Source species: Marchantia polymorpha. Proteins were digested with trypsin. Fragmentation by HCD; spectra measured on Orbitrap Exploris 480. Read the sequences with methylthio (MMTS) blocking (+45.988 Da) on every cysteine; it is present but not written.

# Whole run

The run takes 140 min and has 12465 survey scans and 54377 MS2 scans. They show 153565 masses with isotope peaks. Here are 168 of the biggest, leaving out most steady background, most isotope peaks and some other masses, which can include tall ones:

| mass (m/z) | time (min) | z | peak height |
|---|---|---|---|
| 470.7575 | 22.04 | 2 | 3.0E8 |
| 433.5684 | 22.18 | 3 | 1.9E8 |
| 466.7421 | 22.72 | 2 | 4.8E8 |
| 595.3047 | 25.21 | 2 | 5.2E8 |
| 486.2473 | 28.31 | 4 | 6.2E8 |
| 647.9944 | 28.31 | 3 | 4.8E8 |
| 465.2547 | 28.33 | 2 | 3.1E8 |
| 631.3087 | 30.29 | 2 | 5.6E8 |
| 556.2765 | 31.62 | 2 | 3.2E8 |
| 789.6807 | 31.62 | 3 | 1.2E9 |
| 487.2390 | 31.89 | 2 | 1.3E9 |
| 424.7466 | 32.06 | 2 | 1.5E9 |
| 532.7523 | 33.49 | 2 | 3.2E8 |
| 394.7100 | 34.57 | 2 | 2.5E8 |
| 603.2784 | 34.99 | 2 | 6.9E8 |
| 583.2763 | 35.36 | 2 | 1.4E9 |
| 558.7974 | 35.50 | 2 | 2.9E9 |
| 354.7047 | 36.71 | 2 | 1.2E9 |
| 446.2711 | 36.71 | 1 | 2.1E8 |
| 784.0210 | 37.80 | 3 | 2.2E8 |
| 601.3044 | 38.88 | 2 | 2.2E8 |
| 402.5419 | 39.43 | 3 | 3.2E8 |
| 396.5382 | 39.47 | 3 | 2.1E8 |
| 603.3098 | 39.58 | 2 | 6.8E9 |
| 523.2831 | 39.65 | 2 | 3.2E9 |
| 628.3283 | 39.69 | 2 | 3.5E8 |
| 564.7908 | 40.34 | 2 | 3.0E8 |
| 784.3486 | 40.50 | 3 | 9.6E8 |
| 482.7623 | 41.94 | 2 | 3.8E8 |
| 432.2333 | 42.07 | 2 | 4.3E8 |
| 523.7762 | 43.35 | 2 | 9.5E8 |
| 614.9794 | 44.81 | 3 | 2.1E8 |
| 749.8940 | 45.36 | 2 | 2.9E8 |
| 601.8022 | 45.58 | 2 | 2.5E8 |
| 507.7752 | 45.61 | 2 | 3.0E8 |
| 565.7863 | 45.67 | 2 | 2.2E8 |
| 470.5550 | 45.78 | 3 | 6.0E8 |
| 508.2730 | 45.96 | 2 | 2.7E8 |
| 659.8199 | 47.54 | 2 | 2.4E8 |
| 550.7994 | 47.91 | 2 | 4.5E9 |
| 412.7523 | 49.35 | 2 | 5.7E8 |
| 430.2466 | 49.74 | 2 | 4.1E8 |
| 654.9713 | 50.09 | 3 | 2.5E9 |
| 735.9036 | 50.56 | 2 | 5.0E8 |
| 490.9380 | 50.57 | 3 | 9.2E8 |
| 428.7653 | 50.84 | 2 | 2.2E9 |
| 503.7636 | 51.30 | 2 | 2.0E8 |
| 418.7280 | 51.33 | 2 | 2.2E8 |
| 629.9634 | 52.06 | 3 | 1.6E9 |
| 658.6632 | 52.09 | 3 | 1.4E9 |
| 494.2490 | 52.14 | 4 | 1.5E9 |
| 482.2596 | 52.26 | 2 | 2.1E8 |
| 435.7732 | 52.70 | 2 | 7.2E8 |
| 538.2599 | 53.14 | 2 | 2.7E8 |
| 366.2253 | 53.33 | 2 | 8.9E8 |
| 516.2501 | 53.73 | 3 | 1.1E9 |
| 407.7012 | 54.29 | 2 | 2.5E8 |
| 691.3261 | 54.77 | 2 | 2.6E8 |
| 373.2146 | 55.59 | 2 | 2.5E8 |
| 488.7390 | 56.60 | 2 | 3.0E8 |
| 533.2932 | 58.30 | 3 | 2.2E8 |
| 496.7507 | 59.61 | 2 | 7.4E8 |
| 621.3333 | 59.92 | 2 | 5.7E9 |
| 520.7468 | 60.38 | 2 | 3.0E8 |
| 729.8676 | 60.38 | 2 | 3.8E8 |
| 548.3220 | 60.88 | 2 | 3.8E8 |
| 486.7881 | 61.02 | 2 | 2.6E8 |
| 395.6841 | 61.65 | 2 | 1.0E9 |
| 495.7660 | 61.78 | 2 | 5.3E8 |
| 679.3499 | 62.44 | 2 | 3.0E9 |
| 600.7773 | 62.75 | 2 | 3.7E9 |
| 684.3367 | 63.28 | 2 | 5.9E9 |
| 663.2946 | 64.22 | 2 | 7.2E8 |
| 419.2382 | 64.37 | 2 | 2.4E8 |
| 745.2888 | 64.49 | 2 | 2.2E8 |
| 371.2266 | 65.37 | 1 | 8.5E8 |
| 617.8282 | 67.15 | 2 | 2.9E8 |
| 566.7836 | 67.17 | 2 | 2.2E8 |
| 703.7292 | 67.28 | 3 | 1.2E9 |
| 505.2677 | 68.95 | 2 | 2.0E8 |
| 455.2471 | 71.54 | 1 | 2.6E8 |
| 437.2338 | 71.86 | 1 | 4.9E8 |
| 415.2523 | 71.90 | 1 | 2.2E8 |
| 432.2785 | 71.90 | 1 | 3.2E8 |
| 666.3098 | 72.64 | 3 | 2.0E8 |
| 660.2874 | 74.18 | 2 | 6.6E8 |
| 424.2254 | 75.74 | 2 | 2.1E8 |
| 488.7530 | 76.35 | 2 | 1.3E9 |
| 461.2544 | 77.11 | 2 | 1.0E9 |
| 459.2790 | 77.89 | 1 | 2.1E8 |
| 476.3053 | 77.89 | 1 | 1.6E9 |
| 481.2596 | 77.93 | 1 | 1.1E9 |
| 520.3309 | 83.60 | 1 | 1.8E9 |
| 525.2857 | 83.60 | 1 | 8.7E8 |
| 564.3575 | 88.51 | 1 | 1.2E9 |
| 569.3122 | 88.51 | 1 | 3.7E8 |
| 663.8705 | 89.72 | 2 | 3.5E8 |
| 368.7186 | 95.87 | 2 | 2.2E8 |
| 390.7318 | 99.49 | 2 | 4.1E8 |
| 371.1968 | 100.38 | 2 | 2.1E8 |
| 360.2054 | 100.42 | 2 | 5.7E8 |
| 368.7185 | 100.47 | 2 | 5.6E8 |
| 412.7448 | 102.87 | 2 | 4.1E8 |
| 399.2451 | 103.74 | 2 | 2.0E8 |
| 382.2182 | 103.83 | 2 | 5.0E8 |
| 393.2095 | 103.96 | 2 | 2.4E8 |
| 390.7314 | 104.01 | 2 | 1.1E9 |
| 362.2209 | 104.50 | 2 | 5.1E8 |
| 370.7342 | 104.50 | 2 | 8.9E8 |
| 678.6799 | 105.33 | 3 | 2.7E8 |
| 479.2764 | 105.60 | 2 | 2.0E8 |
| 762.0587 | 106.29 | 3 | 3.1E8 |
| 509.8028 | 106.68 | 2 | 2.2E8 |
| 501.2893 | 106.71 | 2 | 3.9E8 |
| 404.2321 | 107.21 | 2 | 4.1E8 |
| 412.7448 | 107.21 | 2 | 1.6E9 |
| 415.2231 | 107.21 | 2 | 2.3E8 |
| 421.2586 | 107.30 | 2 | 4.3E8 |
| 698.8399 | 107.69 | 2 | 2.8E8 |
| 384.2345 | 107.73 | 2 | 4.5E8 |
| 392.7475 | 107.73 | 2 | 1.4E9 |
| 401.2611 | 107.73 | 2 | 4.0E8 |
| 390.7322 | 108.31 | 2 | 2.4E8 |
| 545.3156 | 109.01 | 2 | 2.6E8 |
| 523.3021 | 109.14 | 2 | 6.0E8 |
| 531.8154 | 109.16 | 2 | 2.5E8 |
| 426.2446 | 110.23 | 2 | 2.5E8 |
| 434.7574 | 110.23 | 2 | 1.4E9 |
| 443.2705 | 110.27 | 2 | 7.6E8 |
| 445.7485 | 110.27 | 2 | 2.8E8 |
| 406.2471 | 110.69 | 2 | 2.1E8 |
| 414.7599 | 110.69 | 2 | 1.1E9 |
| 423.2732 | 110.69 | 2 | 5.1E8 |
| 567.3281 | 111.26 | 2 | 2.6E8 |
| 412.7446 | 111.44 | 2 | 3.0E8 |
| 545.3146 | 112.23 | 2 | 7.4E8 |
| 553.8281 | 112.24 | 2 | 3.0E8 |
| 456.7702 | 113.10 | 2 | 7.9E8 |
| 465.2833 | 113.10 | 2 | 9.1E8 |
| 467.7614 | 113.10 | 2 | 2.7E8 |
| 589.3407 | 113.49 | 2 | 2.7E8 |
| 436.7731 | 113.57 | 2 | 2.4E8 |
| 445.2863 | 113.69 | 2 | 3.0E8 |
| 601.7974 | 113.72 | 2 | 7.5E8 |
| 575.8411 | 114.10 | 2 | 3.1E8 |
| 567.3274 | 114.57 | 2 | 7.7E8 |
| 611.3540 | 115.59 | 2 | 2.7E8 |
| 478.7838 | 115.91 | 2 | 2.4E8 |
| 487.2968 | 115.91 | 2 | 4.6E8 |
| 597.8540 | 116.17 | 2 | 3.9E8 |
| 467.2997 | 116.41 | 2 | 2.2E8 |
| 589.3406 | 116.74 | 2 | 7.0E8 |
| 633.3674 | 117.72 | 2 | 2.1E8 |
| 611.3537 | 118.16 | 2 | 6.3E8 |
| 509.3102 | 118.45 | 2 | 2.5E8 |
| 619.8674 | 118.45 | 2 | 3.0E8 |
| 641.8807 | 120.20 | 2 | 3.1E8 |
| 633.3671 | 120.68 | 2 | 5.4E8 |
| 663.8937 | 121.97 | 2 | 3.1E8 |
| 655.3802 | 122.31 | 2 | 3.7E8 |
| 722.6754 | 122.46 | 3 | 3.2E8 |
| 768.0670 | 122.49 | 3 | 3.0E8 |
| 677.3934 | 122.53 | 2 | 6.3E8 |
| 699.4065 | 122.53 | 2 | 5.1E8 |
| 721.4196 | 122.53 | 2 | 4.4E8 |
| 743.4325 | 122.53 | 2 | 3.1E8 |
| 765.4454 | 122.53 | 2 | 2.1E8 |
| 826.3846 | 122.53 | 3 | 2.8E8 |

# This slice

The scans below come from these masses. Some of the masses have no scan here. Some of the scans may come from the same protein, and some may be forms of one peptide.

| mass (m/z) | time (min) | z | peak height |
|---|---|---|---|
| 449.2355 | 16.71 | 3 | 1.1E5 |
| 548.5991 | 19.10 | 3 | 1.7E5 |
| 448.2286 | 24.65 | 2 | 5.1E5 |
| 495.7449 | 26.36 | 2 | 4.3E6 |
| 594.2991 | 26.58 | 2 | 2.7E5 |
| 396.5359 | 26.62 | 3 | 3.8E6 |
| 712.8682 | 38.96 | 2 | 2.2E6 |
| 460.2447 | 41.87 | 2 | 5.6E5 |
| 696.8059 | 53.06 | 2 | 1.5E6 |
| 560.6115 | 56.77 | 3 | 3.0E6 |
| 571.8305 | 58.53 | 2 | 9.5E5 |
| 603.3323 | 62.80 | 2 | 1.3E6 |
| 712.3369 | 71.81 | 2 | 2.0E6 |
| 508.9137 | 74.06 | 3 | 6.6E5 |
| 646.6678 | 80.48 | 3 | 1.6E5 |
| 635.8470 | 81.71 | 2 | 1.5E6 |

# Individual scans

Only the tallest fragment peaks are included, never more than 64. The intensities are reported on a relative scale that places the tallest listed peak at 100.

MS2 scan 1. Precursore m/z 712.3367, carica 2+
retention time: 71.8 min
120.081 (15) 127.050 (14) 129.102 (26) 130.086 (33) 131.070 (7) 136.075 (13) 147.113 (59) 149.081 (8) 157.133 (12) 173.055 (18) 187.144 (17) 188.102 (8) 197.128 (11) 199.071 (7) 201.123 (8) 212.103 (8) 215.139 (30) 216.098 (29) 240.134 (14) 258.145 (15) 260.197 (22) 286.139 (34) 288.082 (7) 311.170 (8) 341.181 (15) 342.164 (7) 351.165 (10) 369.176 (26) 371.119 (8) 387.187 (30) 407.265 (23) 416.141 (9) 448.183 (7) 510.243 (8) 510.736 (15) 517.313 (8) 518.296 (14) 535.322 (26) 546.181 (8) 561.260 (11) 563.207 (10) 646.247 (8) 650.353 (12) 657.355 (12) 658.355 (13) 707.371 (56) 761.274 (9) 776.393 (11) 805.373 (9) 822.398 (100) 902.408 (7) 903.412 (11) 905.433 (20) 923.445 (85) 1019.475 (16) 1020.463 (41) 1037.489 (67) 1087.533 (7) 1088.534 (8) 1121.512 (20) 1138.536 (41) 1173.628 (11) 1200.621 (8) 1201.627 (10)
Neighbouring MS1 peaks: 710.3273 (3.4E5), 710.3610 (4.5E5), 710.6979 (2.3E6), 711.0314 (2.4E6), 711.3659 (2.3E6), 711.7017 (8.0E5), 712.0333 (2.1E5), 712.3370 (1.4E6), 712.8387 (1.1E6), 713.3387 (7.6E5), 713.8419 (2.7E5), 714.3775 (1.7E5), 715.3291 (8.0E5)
Potential peptides:
1. GDLTNTN[+0.9840]GDQFLK [99%]
Protein: t-SNARE coiled-coil homology domain-containing protein (AXG93_3137s1130, A0A176W4U5)
Identified fragments:
120.081 (15)(imm(F)) 127.050 (14)(?) 129.102 (26)(y1-H2O) 130.086 (33)(y1-NH3) 131.070 (7)(?) 136.075 (13)(?) 147.113 (59)(y1) 149.081 (8)(?) 157.133 (12)(?) 173.055 (18)(b2) 187.144 (17)(LT-CO internal) 188.102 (8)(TN-CO internal) 197.128 (11)(LT-H2O internal) 199.071 (7)(?) 201.123 (8)(?) 212.103 (8)(?) 215.139 (30)(LT internal) 216.098 (29)(TN internal) 240.134 (14)(?) 258.145 (15)(a3) 260.197 (22)(y2) 286.139 (34)(b3) 288.082 (7)(N[+0.9840]GD internal) 311.170 (8)(?) 341.181 (15)(?) 342.164 (7)(?) 351.165 (10)(?) 369.176 (26)(b4-H2O) 371.119 (8)(?) 387.187 (30)(b4) 407.265 (23)(y3) 416.141 (9)(N[+0.9840]GDQ internal) 448.183 (7)(GDQF internal) 510.243 (8)(y9-H2O²⁺) 510.736 (15)(y9-NH3²⁺) 517.313 (8)(y4-H2O) 518.296 (14)(y4-NH3) 535.322 (26)(y4) 546.181 (8)(?) 561.260 (11)(y10-NH3²⁺) 563.207 (10)(?) 646.247 (8)(?) 650.353 (12)(y5) 657.355 (12)(?) 658.355 (13)(?) 707.371 (56)(y6) 761.274 (9)(?) 776.393 (11)(?) 805.373 (9)(y7-NH3) 822.398 (100)(y7) 902.408 (7)(?) 903.412 (11)(?) 905.433 (20)(y8-H2O) 923.445 (85)(y8) 1019.475 (16)(y9-H2O) 1020.463 (41)(y9-NH3) 1037.489 (67)(y9) 1087.533 (7)(?) 1088.534 (8)(?) 1121.512 (20)(y10-NH3) 1138.536 (41)(y10) 1173.628 (11)(?) 1200.621 (8)(?) 1201.627 (10)(?)

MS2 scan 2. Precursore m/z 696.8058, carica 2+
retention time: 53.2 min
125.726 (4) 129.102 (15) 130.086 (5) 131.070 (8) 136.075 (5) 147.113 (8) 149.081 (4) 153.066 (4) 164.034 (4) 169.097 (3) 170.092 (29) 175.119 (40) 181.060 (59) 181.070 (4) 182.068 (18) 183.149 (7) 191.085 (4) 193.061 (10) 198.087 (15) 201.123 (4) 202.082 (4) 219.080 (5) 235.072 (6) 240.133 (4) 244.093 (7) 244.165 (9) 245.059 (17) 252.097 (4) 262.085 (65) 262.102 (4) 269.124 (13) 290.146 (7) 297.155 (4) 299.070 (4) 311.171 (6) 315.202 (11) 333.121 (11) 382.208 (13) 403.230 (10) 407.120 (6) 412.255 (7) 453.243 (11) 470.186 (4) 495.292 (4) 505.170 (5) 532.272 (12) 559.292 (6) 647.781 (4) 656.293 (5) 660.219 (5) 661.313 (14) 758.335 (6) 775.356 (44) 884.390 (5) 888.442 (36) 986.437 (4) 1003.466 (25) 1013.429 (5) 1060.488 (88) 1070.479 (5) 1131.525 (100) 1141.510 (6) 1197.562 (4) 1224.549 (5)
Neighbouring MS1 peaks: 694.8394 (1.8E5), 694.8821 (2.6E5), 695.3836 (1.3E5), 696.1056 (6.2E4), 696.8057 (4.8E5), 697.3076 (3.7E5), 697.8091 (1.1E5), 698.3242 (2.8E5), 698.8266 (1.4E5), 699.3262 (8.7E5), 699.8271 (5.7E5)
Potential peptides:
1. NM[+15.9949]AGDINEELDR [99%]
Protein: t-SNARE coiled-coil homology domain-containing protein (AXG93_3137s1130, A0A176W4U5)
Identified fragments:
125.726 (4)(?) 129.102 (15)(?) 130.086 (5)(?) 131.070 (8)(?) 136.075 (5)(?) 147.113 (8)(?) 149.081 (4)(?) 153.066 (4)(?) 164.034 (4)(?) 169.097 (3)(?) 170.092 (29)(?) 175.119 (40)(y1) 181.060 (59)(?) 181.070 (4)(?) 182.068 (18)(?) 183.149 (7)(?) 191.085 (4)(M[+15.9949]A-CO internal) 193.061 (10)(?) 198.087 (15)(b2-CH4SO) 201.123 (4)(?) 202.082 (4)(?) 219.080 (5)(M[+15.9949]A internal) 235.072 (6)(?) 240.133 (4)(?) 244.093 (7)(NE internal) 244.165 (9)(?) 245.059 (17)(b2-NH3) 252.097 (4)(?) 262.085 (65)(b2) 262.102 (4)(?) 269.124 (13)(b3-CH4SO) 290.146 (7)(y2) 297.155 (4)(?) 299.070 (4)(?) 311.171 (6)(?) 315.202 (11)(?) 333.121 (11)(b3) 382.208 (13)(?) 403.230 (10)(y3) 407.120 (6)(?) 412.255 (7)(?) 453.243 (11)(?) 470.186 (4)(?) 495.292 (4)(?) 505.170 (5)(b5) 532.272 (12)(y4) 559.292 (6)(?) 647.781 (4)(?) 656.293 (5)(?) 660.219 (5)(?) 661.313 (14)(y5) 758.335 (6)(y6-NH3) 775.356 (44)(y6) 884.390 (5)(?) 888.442 (36)(y7) 986.437 (4)(y8-NH3) 1003.466 (25)(y8) 1013.429 (5)(?) 1060.488 (88)(y9) 1070.479 (5)(?) 1131.525 (100)(y10) 1141.510 (6)(?) 1197.562 (4)(?) 1224.549 (5)(?)

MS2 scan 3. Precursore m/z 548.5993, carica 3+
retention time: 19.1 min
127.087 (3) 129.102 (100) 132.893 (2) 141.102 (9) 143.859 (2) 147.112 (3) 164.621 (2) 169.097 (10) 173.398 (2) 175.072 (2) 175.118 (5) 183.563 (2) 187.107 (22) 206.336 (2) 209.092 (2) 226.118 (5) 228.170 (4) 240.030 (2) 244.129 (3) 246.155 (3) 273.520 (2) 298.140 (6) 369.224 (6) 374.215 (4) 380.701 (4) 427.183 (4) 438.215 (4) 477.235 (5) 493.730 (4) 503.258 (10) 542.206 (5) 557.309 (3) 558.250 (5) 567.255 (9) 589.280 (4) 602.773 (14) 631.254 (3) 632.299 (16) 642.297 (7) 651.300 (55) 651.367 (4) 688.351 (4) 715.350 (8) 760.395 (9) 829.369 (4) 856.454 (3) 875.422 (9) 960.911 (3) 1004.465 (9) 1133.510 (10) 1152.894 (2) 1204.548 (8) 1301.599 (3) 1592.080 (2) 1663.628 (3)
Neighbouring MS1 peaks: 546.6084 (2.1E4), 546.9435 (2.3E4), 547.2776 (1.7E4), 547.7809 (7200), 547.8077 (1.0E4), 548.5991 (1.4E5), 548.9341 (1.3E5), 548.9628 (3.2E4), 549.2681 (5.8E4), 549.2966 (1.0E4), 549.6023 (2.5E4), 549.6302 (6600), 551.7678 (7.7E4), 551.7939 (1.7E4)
Potential peptides:
1. DVKPAEEDKEEQAR [99%]
Protein: HTH TFE/IIEalpha-type domain-containing protein (AXG93_3891s1170, A0A176WMA8)
Identified fragments:
127.087 (3)(?) 129.102 (100)(?) 132.893 (2)(?) 141.102 (9)(PA-CO internal) 143.859 (2)(?) 147.112 (3)(?) 164.621 (2)(?) 169.097 (10)(PA internal) 173.398 (2)(?) 175.072 (2)(?) 175.118 (5)(y1) 183.563 (2)(?) 187.107 (22)(a2) 206.336 (2)(?) 209.092 (2)(?) 226.118 (5)(?) 228.170 (4)(VK internal) 240.030 (2)(?) 244.129 (3)(DK internal) 246.155 (3)(y2) 273.520 (2)(?) 298.140 (6)(PAE internal) 369.224 (6)(?) 374.215 (4)(y3) 380.701 (4)(y6²⁺) 427.183 (4)(PAEE internal) 438.215 (4)(y7²⁺) 477.235 (5)(y12³⁺) 493.730 (4)(y8-H2O²⁺) 503.258 (10)(y4) 542.206 (5)(PAEED internal) 557.309 (3)(?) 558.250 (5)(y9-H2O²⁺) 567.255 (9)(y9²⁺) 589.280 (4)(?) 602.773 (14)(y10²⁺) 631.254 (3)(?) 632.299 (16)(y5) 642.297 (7)(y11-H2O²⁺) 651.300 (55)(y11²⁺) 651.367 (4)(?) 688.351 (4)(?) 715.350 (8)(y12²⁺) 760.395 (9)(y6) 829.369 (4)(?) 856.454 (3)(?) 875.422 (9)(y7) 960.911 (3)(?) 1004.465 (9)(y8) 1133.510 (10)(y9) 1152.894 (2)(?) 1204.548 (8)(y10) 1301.599 (3)(y11) 1592.080 (2)(?) 1663.628 (3)(?)

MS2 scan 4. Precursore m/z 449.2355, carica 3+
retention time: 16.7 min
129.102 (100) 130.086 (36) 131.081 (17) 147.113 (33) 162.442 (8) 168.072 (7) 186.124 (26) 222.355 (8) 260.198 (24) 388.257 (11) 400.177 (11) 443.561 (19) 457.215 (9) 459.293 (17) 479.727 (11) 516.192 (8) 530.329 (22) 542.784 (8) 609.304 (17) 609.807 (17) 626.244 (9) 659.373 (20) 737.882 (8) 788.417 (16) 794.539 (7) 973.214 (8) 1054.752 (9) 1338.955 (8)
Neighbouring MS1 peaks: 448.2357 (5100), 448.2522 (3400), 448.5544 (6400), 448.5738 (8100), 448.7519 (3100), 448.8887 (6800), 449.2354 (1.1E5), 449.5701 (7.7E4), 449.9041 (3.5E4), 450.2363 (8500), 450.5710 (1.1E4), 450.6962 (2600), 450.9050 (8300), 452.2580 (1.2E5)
Potential peptides:
1. KDEGKEEAAQLK [99%]
Protein: HTH TFE/IIEalpha-type domain-containing protein (AXG93_3891s1170, A0A176WMA8)
Identified fragments:
129.102 (100)(y1-H2O) 130.086 (36)(y1-NH3) 131.081 (17)(?) 147.113 (33)(y1) 162.442 (8)(?) 168.072 (7)(?) 186.124 (26)(GK internal) 222.355 (8)(?) 260.198 (24)(y2) 388.257 (11)(y3) 400.177 (11)(b7-NH3²⁺) 443.561 (19)(precursor-NH3³⁺) 457.215 (9)(?) 459.293 (17)(y4) 479.727 (11)(b9²⁺) 516.192 (8)(?) 530.329 (22)(y5) 542.784 (8)(y10-H2O²⁺) 609.304 (17)(y11²⁺) 609.807 (17)(y11²⁺ M+1) 626.244 (9)(?) 659.373 (20)(y6) 737.882 (8)(?) 788.417 (16)(y7) 794.539 (7)(?) 973.214 (8)(?) 1054.752 (9)(?) 1338.955 (8)(?)

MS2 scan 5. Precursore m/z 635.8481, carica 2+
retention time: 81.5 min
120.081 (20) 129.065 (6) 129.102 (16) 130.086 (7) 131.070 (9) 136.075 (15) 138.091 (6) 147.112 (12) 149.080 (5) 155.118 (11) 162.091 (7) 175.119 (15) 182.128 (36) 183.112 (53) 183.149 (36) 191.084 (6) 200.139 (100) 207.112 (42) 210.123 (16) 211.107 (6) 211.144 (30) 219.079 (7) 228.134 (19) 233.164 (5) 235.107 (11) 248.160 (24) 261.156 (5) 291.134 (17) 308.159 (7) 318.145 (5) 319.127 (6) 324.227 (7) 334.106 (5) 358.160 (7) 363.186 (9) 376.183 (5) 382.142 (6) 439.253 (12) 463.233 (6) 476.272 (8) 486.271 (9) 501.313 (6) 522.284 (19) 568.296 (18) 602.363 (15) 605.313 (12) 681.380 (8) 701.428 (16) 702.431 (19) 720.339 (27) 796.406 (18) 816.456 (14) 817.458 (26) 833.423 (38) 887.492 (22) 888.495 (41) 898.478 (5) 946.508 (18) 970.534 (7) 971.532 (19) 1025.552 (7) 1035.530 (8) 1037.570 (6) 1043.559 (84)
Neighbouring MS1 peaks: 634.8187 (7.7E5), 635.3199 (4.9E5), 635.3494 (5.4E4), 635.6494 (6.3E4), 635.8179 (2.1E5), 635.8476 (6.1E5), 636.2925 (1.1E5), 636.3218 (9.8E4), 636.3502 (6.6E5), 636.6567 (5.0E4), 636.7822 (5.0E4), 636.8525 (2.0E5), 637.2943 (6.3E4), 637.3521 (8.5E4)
Potential peptides:
1. QVPLIDEIDTK [99%]
Protein: t-SNARE coiled-coil homology domain-containing protein (AXG93_3137s1130, A0A176W4U5)
Identified fragments:
120.081 (20)(?) 129.065 (6)(?) 129.102 (16)(y1-H2O) 130.086 (7)(y1-NH3) 131.070 (9)(?) 136.075 (15)(?) 138.091 (6)(?) 147.112 (12)(y1) 149.080 (5)(?) 155.118 (11)(?) 162.091 (7)(?) 175.119 (15)(?) 182.128 (36)(?) 183.112 (53)(?) 183.149 (36)(?) 191.084 (6)(?) 200.139 (100)(a2) 207.112 (42)(?) 210.123 (16)(b2-H2O) 211.107 (6)(b2-NH3) 211.144 (30)(?) 219.079 (7)(?) 228.134 (19)(b2) 233.164 (5)(?) 235.107 (11)(?) 248.160 (24)(y2) 261.156 (5)(?) 291.134 (17)(?) 308.159 (7)(b3-NH3) 318.145 (5)(?) 319.127 (6)(?) 324.227 (7)(PLI internal) 334.106 (5)(?) 358.160 (7)(IDE internal) 363.186 (9)(y3) 376.183 (5)(?) 382.142 (6)(?) 439.253 (12)(PLID internal) 463.233 (6)(?) 476.272 (8)(y4) 486.271 (9)(?) 501.313 (6)(?) 522.284 (19)(y9²⁺) 568.296 (18)(PLIDE internal) 602.363 (15)(?) 605.313 (12)(y5) 681.380 (8)(PLIDEI internal) 701.428 (16)(?) 702.431 (19)(?) 720.339 (27)(y6) 796.406 (18)(?) 816.456 (14)(?) 817.458 (26)(?) 833.423 (38)(y7) 887.492 (22)(?) 888.495 (41)(?) 898.478 (5)(?) 946.508 (18)(y8) 970.534 (7)(?) 971.532 (19)(?) 1025.552 (7)(y9-H2O) 1035.530 (8)(?) 1037.570 (6)(?) 1043.559 (84)(y9)

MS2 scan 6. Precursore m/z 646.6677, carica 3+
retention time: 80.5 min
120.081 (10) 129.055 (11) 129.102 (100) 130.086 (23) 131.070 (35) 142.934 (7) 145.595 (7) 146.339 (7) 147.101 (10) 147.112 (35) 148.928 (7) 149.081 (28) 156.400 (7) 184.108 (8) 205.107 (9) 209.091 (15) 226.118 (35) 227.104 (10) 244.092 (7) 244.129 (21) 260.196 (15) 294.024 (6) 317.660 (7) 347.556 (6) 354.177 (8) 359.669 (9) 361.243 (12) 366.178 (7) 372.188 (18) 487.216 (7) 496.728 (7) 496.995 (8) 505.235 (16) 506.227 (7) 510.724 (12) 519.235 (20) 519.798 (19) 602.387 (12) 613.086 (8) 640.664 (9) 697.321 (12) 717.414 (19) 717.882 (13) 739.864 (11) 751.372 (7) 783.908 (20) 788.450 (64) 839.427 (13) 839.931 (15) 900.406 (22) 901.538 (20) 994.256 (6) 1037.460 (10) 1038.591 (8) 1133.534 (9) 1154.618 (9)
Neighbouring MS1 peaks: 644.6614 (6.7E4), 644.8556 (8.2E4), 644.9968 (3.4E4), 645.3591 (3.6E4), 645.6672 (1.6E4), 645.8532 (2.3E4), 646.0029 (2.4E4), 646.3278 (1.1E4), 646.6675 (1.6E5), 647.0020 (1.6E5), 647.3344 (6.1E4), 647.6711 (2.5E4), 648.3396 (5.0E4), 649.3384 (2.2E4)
Potential peptides:
1. DKQDQGLDHIADGLATLK [99%]
Protein: t-SNARE coiled-coil homology domain-containing protein (AXG93_3137s1130, A0A176W4U5)
Identified fragments:
120.081 (10)(?) 129.055 (11)(?) 129.102 (100)(y1-H2O) 130.086 (23)(y1-NH3) 131.070 (35)(?) 142.934 (7)(?) 145.595 (7)(?) 146.339 (7)(?) 147.101 (10)(?) 147.112 (35)(y1) 148.928 (7)(?) 149.081 (28)(?) 156.400 (7)(?) 184.108 (8)(?) 205.107 (9)(?) 209.091 (15)(?) 226.118 (35)(b2-H2O) 227.104 (10)(b2-NH3) 244.092 (7)(QD internal) 244.129 (21)(b2) 260.196 (15)(y2) 294.024 (6)(?) 317.660 (7)(?) 347.556 (6)(?) 354.177 (8)(b3-H2O) 359.669 (9)(?) 361.243 (12)(y3) 366.178 (7)(LDH internal) 372.188 (18)(b3) 487.216 (7)(b4) 496.728 (7)(?) 496.995 (8)(?) 505.235 (16)(?) 506.227 (7)(?) 510.724 (12)(b9-NH3²⁺) 519.235 (20)(b9²⁺) 519.798 (19)(y10²⁺) 602.387 (12)(y6) 613.086 (8)(?) 640.664 (9)(precursor-H2O³⁺) 697.321 (12)(b13²⁺) 717.414 (19)(y7) 717.882 (13)(y14-NH3²⁺) 739.864 (11)(?) 751.372 (7)(?) 783.908 (20)(y15²⁺) 788.450 (64)(y8) 839.427 (13)(y16-NH3²⁺) 839.931 (15)(y16-NH3²⁺ M+1) 900.406 (22)(b8) 901.538 (20)(y9) 994.256 (6)(?) 1037.460 (10)(b9) 1038.591 (8)(y10) 1133.534 (9)(b10-NH3) 1154.618 (9)(?)

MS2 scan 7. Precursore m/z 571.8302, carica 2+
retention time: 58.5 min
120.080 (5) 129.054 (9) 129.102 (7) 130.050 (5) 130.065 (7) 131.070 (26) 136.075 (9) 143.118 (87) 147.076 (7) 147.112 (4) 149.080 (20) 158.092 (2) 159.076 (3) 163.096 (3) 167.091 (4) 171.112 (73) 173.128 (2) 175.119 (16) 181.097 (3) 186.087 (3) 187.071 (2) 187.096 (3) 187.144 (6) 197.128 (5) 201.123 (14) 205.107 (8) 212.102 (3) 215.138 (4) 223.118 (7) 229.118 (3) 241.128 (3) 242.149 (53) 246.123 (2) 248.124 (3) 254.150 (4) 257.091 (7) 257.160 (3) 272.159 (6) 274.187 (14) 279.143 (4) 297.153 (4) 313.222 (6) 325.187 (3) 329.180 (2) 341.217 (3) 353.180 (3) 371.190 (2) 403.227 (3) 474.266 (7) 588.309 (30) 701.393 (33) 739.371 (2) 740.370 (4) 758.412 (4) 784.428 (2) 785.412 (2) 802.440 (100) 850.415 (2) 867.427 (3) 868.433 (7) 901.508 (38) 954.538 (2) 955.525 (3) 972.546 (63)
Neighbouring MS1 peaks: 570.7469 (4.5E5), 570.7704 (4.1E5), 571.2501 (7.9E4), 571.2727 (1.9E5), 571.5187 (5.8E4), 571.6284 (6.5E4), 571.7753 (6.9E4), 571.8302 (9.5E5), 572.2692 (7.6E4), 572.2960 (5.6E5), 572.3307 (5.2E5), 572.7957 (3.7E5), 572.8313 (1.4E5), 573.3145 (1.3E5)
Potential peptides:
1. AVAVTLNAEVR [99%]
Protein: t-SNARE coiled-coil homology domain-containing protein (AXG93_3137s1130, A0A176W4U5)
Identified fragments:
120.080 (5)(?) 129.054 (9)(?) 129.102 (7)(?) 130.050 (5)(?) 130.065 (7)(?) 131.070 (26)(?) 136.075 (9)(?) 143.118 (87)(a2) 147.076 (7)(?) 147.112 (4)(?) 149.080 (20)(?) 158.092 (2)(y1-NH3) 159.076 (3)(?) 163.096 (3)(?) 167.091 (4)(?) 171.112 (73)(b2) 173.128 (2)(VT-CO internal) 175.119 (16)(y1) 181.097 (3)(?) 186.087 (3)(NA internal) 187.071 (2)(?) 187.096 (3)(?) 187.144 (6)(TL-CO internal) 197.128 (5)(TL-H2O internal) 201.123 (14)(VT internal) 205.107 (8)(?) 212.102 (3)(?) 215.138 (4)(TL internal) 223.118 (7)(?) 229.118 (3)(EV internal) 241.128 (3)(?) 242.149 (53)(b3) 246.123 (2)(?) 248.124 (3)(?) 254.150 (4)(AVT-H2O internal) 257.091 (7)(?) 257.160 (3)(y2-NH3) 272.159 (6)(AVT internal) 274.187 (14)(y2) 279.143 (4)(?) 297.153 (4)(?) 313.222 (6)(a4) 325.187 (3)(?) 329.180 (2)(TLN internal) 341.217 (3)(b4) 353.180 (3)(?) 371.190 (2)(?) 403.227 (3)(y3) 474.266 (7)(y4) 588.309 (30)(y5) 701.393 (33)(y6) 739.371 (2)(?) 740.370 (4)(?) 758.412 (4)(?) 784.428 (2)(y7-H2O) 785.412 (2)(y7-NH3) 802.440 (100)(y7) 850.415 (2)(?) 867.427 (3)(?) 868.433 (7)(?) 901.508 (38)(y8) 954.538 (2)(y9-H2O) 955.525 (3)(y9-NH3) 972.546 (63)(y9)

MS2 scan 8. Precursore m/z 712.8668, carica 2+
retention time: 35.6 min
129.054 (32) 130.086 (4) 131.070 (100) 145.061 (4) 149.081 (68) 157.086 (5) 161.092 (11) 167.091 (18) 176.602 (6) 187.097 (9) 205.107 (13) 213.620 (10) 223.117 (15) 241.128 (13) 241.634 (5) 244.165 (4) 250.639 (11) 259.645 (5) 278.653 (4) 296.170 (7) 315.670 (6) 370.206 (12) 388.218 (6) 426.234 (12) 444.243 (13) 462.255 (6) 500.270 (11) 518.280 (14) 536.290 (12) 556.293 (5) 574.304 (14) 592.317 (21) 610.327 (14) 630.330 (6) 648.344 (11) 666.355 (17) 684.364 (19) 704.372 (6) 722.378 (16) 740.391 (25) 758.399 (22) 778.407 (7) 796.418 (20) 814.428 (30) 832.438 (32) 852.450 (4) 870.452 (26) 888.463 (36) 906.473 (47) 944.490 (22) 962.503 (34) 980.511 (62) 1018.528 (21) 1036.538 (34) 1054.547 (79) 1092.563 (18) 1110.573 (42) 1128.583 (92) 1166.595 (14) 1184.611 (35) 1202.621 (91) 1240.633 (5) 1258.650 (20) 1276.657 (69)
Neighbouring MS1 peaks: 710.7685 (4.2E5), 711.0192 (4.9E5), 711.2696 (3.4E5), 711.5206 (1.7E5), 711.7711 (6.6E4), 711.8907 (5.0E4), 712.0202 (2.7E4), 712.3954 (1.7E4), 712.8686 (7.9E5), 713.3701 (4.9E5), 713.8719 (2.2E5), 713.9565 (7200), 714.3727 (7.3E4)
Potential peptides: no reliable match

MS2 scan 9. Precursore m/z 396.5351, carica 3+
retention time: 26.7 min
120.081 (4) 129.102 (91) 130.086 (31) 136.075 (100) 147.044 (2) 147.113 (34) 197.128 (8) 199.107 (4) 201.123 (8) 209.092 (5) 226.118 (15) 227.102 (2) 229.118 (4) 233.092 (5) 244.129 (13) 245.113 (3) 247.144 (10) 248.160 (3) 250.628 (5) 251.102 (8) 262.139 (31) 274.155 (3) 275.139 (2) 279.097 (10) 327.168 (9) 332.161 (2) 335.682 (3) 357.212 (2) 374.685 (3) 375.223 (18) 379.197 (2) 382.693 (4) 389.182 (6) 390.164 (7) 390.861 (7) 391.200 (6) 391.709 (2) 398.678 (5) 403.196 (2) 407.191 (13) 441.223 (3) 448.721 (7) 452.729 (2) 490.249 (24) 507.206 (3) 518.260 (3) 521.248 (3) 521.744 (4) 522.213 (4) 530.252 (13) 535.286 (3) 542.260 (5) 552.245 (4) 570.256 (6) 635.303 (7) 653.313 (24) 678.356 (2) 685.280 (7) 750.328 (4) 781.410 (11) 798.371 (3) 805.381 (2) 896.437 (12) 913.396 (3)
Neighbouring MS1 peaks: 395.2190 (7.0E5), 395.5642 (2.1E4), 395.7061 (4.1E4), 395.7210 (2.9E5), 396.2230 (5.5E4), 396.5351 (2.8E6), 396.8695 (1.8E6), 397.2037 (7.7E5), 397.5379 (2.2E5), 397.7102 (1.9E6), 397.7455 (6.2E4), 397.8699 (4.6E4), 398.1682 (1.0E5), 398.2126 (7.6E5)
Potential peptides:
1. KYDKYDLDK [99%]
Protein: t-SNARE coiled-coil homology domain-containing protein (AXG93_3137s1130, A0A176W4U5)
Identified fragments:
120.081 (4)(?) 129.102 (91)(y1-H2O) 130.086 (31)(y1-NH3) 136.075 (100)(imm(Y)) 147.044 (2)(?) 147.113 (34)(y1) 197.128 (8)(?) 199.107 (4)(?) 201.123 (8)(DL-CO internal) 209.092 (5)(?) 226.118 (15)(?) 227.102 (2)(?) 229.118 (4)(DL internal) 233.092 (5)(?) 244.129 (13)(y2-H2O) 245.113 (3)(y2-NH3) 247.144 (10)(?) 248.160 (3)(?) 250.628 (5)(?) 251.102 (8)(YD-CO internal) 262.139 (31)(y2) 274.155 (3)(b2-H2O) 275.139 (2)(b2-NH3) 279.097 (10)(YD internal) 327.168 (9)(?) 332.161 (2)(?) 335.682 (3)(?) 357.212 (2)(y3-H2O) 374.685 (3)(?) 375.223 (18)(y3) 379.197 (2)(a3) 382.693 (4)(y6-NH3²⁺) 389.182 (6)(b3-H2O) 390.164 (7)(b3-NH3) 390.861 (7)(precursor-NH3³⁺) 391.200 (6)(?) 391.709 (2)(?) 398.678 (5)(b6-NH3²⁺) 403.196 (2)(?) 407.191 (13)(b3) 441.223 (3)(?) 448.721 (7)(y7²⁺) 452.729 (2)(?) 490.249 (24)(y4) 507.206 (3)(YDLD internal) 518.260 (3)(b4-NH3) 521.248 (3)(b8²⁺) 521.744 (4)(y8-NH3²⁺) 522.213 (4)(?) 530.252 (13)(y8²⁺) 535.286 (3)(b4) 542.260 (5)(?) 552.245 (4)(?) 570.256 (6)(YDKY internal) 635.303 (7)(y5-H2O) 653.313 (24)(y5) 678.356 (2)(?) 685.280 (7)(?) 750.328 (4)(?) 781.410 (11)(y6) 798.371 (3)(?) 805.381 (2)(?) 896.437 (12)(y7) 913.396 (3)(?)

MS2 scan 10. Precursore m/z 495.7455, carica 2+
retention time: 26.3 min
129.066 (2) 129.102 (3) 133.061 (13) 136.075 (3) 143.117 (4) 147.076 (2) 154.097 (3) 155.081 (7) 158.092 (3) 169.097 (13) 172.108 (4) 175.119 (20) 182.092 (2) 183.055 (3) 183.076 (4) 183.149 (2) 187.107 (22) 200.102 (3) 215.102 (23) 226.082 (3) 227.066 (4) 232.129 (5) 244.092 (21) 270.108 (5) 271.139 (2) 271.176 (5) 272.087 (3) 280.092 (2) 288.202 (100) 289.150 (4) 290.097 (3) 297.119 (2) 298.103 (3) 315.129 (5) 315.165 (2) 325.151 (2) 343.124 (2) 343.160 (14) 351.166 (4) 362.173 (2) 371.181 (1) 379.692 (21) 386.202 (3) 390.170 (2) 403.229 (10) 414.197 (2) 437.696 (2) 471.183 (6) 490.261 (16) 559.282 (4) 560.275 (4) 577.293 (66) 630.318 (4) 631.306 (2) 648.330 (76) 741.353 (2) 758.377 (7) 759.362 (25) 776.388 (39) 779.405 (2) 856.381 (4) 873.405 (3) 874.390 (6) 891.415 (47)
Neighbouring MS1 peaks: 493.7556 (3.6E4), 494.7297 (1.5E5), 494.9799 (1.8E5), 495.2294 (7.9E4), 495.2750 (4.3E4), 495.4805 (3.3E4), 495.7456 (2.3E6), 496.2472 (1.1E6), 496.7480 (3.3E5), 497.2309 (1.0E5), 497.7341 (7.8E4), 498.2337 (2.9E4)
Potential peptides:
1. VDQASSDLR [99%]
Protein: t-SNARE coiled-coil homology domain-containing protein (AXG93_3137s1130, A0A176W4U5)
Identified fragments:
129.066 (2)(?) 129.102 (3)(?) 133.061 (13)(?) 136.075 (3)(?) 143.117 (4)(?) 147.076 (2)(?) 154.097 (3)(?) 155.081 (7)(?) 158.092 (3)(y1-NH3) 169.097 (13)(?) 172.108 (4)(QA-CO internal) 175.119 (20)(y1) 182.092 (2)(?) 183.055 (3)(?) 183.076 (4)(?) 183.149 (2)(?) 187.107 (22)(a2) 200.102 (3)(QA internal) 215.102 (23)(b2) 226.082 (3)(?) 227.066 (4)(?) 232.129 (5)(?) 244.092 (21)(DQ internal) 270.108 (5)(?) 271.139 (2)(?) 271.176 (5)(y2-NH3) 272.087 (3)(SSD-H2O internal) 280.092 (2)(?) 288.202 (100)(y2) 289.150 (4)(y5²⁺) 290.097 (3)(SSD internal) 297.119 (2)(?) 298.103 (3)(?) 315.129 (5)(DQA internal) 315.165 (2)(a3) 325.151 (2)(b3-H2O) 343.124 (2)(?) 343.160 (14)(b3) 351.166 (4)(?) 362.173 (2)(?) 371.181 (1)(?) 379.692 (21)(y7-H2O²⁺) 386.202 (3)(y3-NH3) 390.170 (2)(?) 403.229 (10)(y3) 414.197 (2)(b4) 437.696 (2)(y8-NH3²⁺) 471.183 (6)(?) 490.261 (16)(y4) 559.282 (4)(y5-H2O) 560.275 (4)(?) 577.293 (66)(y5) 630.318 (4)(y6-H2O) 631.306 (2)(y6-NH3) 648.330 (76)(y6) 741.353 (2)(?) 758.377 (7)(y7-H2O) 759.362 (25)(y7-NH3) 776.388 (39)(y7) 779.405 (2)(?) 856.381 (4)(?) 873.405 (3)(y8-H2O) 874.390 (6)(y8-NH3) 891.415 (47)(y8)

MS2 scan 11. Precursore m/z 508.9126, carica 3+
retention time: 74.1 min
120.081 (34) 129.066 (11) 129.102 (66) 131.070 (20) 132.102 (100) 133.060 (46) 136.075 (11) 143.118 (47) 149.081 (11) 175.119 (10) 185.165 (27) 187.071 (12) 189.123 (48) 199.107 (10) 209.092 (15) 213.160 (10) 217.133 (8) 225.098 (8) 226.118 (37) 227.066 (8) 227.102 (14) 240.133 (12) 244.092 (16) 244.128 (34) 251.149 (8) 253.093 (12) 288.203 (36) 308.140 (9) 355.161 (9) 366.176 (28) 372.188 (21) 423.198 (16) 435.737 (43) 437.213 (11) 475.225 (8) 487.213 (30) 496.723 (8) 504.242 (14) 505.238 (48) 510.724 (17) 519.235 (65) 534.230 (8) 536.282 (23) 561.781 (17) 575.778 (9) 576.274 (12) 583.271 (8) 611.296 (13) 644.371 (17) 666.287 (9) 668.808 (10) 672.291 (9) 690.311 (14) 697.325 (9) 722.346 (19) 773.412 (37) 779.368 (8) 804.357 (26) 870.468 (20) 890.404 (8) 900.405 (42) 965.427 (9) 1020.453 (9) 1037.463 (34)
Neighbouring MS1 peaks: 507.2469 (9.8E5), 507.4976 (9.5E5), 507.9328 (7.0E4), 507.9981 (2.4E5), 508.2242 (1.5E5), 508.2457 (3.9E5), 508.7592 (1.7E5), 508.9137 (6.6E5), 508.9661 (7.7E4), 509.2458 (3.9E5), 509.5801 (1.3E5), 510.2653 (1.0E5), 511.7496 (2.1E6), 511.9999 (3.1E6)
Against scan 6, this peptide measures about 413.27 Da lighter. The peaks in common include scan 6's b2, b3, b4, b8, b9, b9²⁺ and b13²⁺. Shifted by that mass: scan 6's y6 to 189.12 (y2 here).
Potential peptides:
1. DKQDQGLDHIADGL [99%]
Protein: t-SNARE coiled-coil homology domain-containing protein (AXG93_3137s1130, A0A176W4U5)
Identified fragments:
120.081 (34)(?) 129.066 (11)(?) 129.102 (66)(?) 131.070 (20)(?) 132.102 (100)(y1) 133.060 (46)(?) 136.075 (11)(?) 143.118 (47)(?) 149.081 (11)(?) 175.119 (10)(?) 185.165 (27)(?) 187.071 (12)(?) 189.123 (48)(y2) 199.107 (10)(?) 209.092 (15)(?) 213.160 (10)(?) 217.133 (8)(?) 225.098 (8)(?) 226.118 (37)(b2-H2O) 227.066 (8)(?) 227.102 (14)(b2-NH3) 240.133 (12)(?) 244.092 (16)(ADG internal) 244.128 (34)(b2) 251.149 (8)(?) 253.093 (12)(?) 288.203 (36)(?) 308.140 (9)(b5²⁺) 355.161 (9)(b3-NH3) 366.176 (28)(LDH internal) 372.188 (21)(b3) 423.198 (16)(GLDH internal) 435.737 (43)(?) 437.213 (11)(DHIA internal) 475.225 (8)(?) 487.213 (30)(b4) 496.723 (8)(?) 504.242 (14)(?) 505.238 (48)(?) 510.724 (17)(b9-NH3²⁺) 519.235 (65)(b9²⁺) 534.230 (8)(?) 536.282 (23)(?) 561.781 (17)(?) 575.778 (9)(b10²⁺) 576.274 (12)(b10²⁺ M+1) 583.271 (8)(?) 611.296 (13)(b11²⁺) 644.371 (17)(?) 666.287 (9)(?) 668.808 (10)(b12²⁺) 672.291 (9)(b6) 690.311 (14)(?) 697.325 (9)(b13²⁺) 722.346 (19)(y7-H2O) 773.412 (37)(?) 779.368 (8)(?) 804.357 (26)(?) 870.468 (20)(?) 890.404 (8)(?) 900.405 (42)(b8) 965.427 (9)(?) 1020.453 (9)(?) 1037.463 (34)(b9)

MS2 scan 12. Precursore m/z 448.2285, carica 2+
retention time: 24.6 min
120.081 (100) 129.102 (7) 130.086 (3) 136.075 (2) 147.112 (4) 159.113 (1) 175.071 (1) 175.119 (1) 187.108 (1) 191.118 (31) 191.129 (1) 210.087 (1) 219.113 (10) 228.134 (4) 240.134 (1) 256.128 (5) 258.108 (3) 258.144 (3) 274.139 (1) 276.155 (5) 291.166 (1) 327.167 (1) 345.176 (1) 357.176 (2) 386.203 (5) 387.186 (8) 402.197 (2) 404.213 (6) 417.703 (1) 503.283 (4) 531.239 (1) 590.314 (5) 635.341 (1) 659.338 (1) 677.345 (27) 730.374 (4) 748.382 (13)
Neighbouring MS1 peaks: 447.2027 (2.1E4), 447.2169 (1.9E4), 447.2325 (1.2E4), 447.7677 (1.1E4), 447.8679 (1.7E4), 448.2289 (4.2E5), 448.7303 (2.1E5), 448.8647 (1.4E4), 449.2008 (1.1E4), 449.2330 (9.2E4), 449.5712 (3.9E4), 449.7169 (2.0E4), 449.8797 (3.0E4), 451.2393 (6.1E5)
Potential peptides:
1. FASSVQEK [99%]
Protein: NUC153 domain-containing protein (Mp_1g25070, A0AAF6AU26)
Identified fragments:
120.081 (100)(imm(F)) 129.102 (7)(y1-H2O) 130.086 (3)(y1-NH3) 136.075 (2)(?) 147.112 (4)(y1) 159.113 (1)(SV-CO internal) 175.071 (1)(SS internal) 175.119 (1)(?) 187.108 (1)(SV internal) 191.118 (31)(a2) 191.129 (1)(?) 210.087 (1)(?) 219.113 (10)(b2) 228.134 (4)(VQ internal) 240.134 (1)(?) 256.128 (5)(SSV-H2O internal) 258.108 (3)(QE internal) 258.144 (3)(y2-H2O) 274.139 (1)(SSV internal) 276.155 (5)(y2) 291.166 (1)(?) 327.167 (1)(?) 345.176 (1)(ASSV internal) 357.176 (2)(VQE internal) 386.203 (5)(y3-H2O) 387.186 (8)(y3-NH3) 402.197 (2)(SSVQ internal) 404.213 (6)(y3) 417.703 (1)(?) 503.283 (4)(y4) 531.239 (1)(?) 590.314 (5)(y5) 635.341 (1)(?) 659.338 (1)(y6-H2O) 677.345 (27)(y6) 730.374 (4)(y7-H2O) 748.382 (13)(y7)

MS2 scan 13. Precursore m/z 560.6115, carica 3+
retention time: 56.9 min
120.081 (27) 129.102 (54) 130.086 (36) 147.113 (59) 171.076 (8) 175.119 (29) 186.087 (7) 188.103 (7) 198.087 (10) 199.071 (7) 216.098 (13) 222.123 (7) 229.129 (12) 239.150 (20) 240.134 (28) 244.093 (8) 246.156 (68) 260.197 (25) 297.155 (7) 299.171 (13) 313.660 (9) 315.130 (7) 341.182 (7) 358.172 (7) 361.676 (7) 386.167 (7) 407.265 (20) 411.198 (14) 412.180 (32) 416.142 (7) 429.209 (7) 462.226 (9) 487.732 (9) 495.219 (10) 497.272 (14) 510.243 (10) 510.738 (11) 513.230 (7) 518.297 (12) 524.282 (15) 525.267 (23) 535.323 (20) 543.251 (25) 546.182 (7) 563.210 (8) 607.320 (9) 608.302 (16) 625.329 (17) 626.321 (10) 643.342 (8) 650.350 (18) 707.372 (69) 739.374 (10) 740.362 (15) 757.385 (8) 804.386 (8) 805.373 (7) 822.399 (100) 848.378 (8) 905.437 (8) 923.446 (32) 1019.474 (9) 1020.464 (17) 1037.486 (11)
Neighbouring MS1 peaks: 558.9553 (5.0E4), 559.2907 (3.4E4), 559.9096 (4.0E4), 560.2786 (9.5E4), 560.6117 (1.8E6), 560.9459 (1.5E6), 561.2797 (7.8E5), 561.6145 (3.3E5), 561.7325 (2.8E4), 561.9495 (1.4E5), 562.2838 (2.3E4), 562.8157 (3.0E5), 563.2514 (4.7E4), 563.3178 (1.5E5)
Relative to scan 1, this peptide measures about 256.15 Da heavier. The peaks in common include scan 1's y2, y3, y4, y5, y6, y7, y8 and y9. Moved by the same mass: scan 1's b2 to 429.21 (b4 here), b4 to 643.34 (b6 here).
Potential peptides:
1. QKGDLTNTN[+0.9840]GDQFLK [99%]
Protein: t-SNARE coiled-coil homology domain-containing protein (AXG93_3137s1130, A0A176W4U5)
Identified fragments:
120.081 (27)(b2-H2O²⁺) 129.102 (54)(y1-H2O) 130.086 (36)(y1-NH3) 147.113 (59)(y1) 171.076 (8)(?) 175.119 (29)(?) 186.087 (7)(?) 188.103 (7)(TN-CO internal) 198.087 (10)(TN-H2O internal) 199.071 (7)(?) 216.098 (13)(TN internal) 222.123 (7)(?) 229.129 (12)(?) 239.150 (20)(b2-H2O) 240.134 (28)(b2-NH3) 244.093 (8)(DQ internal) 246.156 (68)(?) 260.197 (25)(y2) 297.155 (7)(b3-NH3) 299.171 (13)(?) 313.660 (9)(b6-NH3²⁺) 315.130 (7)(?) 341.182 (7)(?) 358.172 (7)(?) 361.676 (7)(?) 386.167 (7)(?) 407.265 (20)(y3) 411.198 (14)(b4-H2O) 412.180 (32)(b4-NH3) 416.142 (7)(N[+0.9840]GDQ internal) 429.209 (7)(b4) 462.226 (9)(y8²⁺) 487.732 (9)(?) 495.219 (10)(?) 497.272 (14)(?) 510.243 (10)(y9-H2O²⁺) 510.738 (11)(y9-NH3²⁺) 513.230 (7)(?) 518.297 (12)(y4-NH3) 524.282 (15)(b5-H2O) 525.267 (23)(b5-NH3) 535.323 (20)(y4) 543.251 (25)(?) 546.182 (7)(?) 563.210 (8)(?) 607.320 (9)(?) 608.302 (16)(?) 625.329 (17)(b6-H2O) 626.321 (10)(?) 643.342 (8)(b6) 650.350 (18)(y5) 707.372 (69)(y6) 739.374 (10)(b7-H2O) 740.362 (15)(b7-NH3) 757.385 (8)(b7) 804.386 (8)(y7-H2O) 805.373 (7)(y7-NH3) 822.399 (100)(y7) 848.378 (8)(?) 905.437 (8)(y8-H2O) 923.446 (32)(y8) 1019.474 (9)(y9-H2O) 1020.464 (17)(y9-NH3) 1037.486 (11)(y9)

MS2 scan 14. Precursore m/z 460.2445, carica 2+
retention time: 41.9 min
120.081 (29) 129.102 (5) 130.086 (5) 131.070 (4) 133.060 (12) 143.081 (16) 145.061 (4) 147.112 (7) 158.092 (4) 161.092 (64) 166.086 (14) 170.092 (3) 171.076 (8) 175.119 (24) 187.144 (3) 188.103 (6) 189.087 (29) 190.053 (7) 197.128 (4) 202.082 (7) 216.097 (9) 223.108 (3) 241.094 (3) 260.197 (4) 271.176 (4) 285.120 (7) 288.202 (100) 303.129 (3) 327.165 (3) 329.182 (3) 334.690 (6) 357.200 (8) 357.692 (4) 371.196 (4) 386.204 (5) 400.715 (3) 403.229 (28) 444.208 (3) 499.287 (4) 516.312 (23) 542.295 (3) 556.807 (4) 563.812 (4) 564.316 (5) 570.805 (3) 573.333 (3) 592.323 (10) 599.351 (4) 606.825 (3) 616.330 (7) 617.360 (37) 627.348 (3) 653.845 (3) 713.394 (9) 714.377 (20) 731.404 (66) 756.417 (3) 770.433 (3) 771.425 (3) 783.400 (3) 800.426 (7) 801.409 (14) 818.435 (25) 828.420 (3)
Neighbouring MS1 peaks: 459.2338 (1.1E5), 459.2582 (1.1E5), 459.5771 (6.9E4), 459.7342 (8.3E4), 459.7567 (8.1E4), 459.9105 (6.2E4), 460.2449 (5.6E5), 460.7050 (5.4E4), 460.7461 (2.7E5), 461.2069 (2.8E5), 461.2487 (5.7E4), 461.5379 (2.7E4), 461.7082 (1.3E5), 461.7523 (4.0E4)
Potential peptides:
1. TSNTLDLR [99%]
Protein: NUC153 domain-containing protein (Mp_1g25070, A0AAF6AU26)
Identified fragments:
120.081 (29)(?) 129.102 (5)(?) 130.086 (5)(?) 131.070 (4)(?) 133.060 (12)(?) 143.081 (16)(?) 145.061 (4)(?) 147.112 (7)(?) 158.092 (4)(y1-NH3) 161.092 (64)(a2) 166.086 (14)(?) 170.092 (3)(?) 171.076 (8)(b2-H2O) 175.119 (24)(y1) 187.144 (3)(?) 188.103 (6)(NT-CO internal) 189.087 (29)(b2) 190.053 (7)(?) 197.128 (4)(?) 202.082 (7)(SN internal) 216.097 (9)(NT internal) 223.108 (3)(?) 241.094 (3)(?) 260.197 (4)(?) 271.176 (4)(y2-NH3) 285.120 (7)(b3-H2O) 288.202 (100)(y2) 303.129 (3)(b3) 327.165 (3)(?) 329.182 (3)(NTL internal) 334.690 (6)(?) 357.200 (8)(y6-H2O²⁺) 357.692 (4)(y6-NH3²⁺) 371.196 (4)(?) 386.204 (5)(y3-NH3) 400.715 (3)(y7-H2O²⁺) 403.229 (28)(y3) 444.208 (3)(NTLD internal) 499.287 (4)(y4-NH3) 516.312 (23)(y4) 542.295 (3)(?) 556.807 (4)(?) 563.812 (4)(?) 564.316 (5)(?) 570.805 (3)(?) 573.333 (3)(?) 592.323 (10)(?) 599.351 (4)(y5-H2O) 606.825 (3)(?) 616.330 (7)(?) 617.360 (37)(y5) 627.348 (3)(?) 653.845 (3)(?) 713.394 (9)(y6-H2O) 714.377 (20)(y6-NH3) 731.404 (66)(y6) 756.417 (3)(?) 770.433 (3)(?) 771.425 (3)(?) 783.400 (3)(?) 800.426 (7)(y7-H2O) 801.409 (14)(y7-NH3) 818.435 (25)(y7) 828.420 (3)(?)

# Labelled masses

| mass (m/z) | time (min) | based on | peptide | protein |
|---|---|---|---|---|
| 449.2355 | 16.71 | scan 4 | KDEGKEEAAQLK | HTH TFE/IIEalpha-type domain-containing protein (A0A176WMA8) |
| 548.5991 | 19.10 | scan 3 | DVKPAEEDKEEQAR | HTH TFE/IIEalpha-type domain-containing protein (A0A176WMA8) |
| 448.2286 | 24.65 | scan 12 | FASSVQEK | NUC153 domain-containing protein (A0AAF6AU26) |
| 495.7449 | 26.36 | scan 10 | VDQASSDLR | t-SNARE coiled-coil homology domain-containing protein (A0A176W4U5) |
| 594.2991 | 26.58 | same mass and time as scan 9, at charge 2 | KYDKYDLDK | t-SNARE coiled-coil homology domain-containing protein (A0A176W4U5) |
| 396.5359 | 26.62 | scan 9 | KYDKYDLDK | t-SNARE coiled-coil homology domain-containing protein (A0A176W4U5) |
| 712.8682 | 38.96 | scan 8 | unlabelled | - |
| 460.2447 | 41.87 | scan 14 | TSNTLDLR | NUC153 domain-containing protein (A0AAF6AU26) |
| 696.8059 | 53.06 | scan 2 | NM[+15.9949]AGDINEELDR | t-SNARE coiled-coil homology domain-containing protein (A0A176W4U5) |
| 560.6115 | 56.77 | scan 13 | QKGDLTNTN[+0.9840]GDQFLK | t-SNARE coiled-coil homology domain-containing protein (A0A176W4U5) |
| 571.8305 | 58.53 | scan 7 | AVAVTLNAEVR | t-SNARE coiled-coil homology domain-containing protein (A0A176W4U5) |
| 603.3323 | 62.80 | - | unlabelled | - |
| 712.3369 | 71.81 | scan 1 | GDLTNTN[+0.9840]GDQFLK | t-SNARE coiled-coil homology domain-containing protein (A0A176W4U5) |
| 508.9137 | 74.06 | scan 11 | DKQDQGLDHIADGL | t-SNARE coiled-coil homology domain-containing protein (A0A176W4U5) |
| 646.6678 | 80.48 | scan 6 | DKQDQGLDHIADGLATLK | t-SNARE coiled-coil homology domain-containing protein (A0A176W4U5) |
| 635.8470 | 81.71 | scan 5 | QVPLIDEIDTK | t-SNARE coiled-coil homology domain-containing protein (A0A176W4U5) |

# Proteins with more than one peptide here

- Scans 1, 2, 5, 6, 7, 9, 10, 11 and 13: 9 peptides of t-SNARE coiled-coil homology domain-containing protein (AXG93_3137s1130, A0A176W4U5). These scans cover residues 16-39, 65-75 and 178-227 of its 407 residues.
- Scans 3 and 4: 2 peptides of HTH TFE/IIEalpha-type domain-containing protein (AXG93_3891s1170, A0A176WMA8). These scans cover residues 314-325 and 365-378 of its 496 residues.
- Scans 12 and 14: 2 peptides of NUC153 domain-containing protein (Mp_1g25070, A0AAF6AU26). These scans cover residues 408-415 and 681-688 of its 848 residues.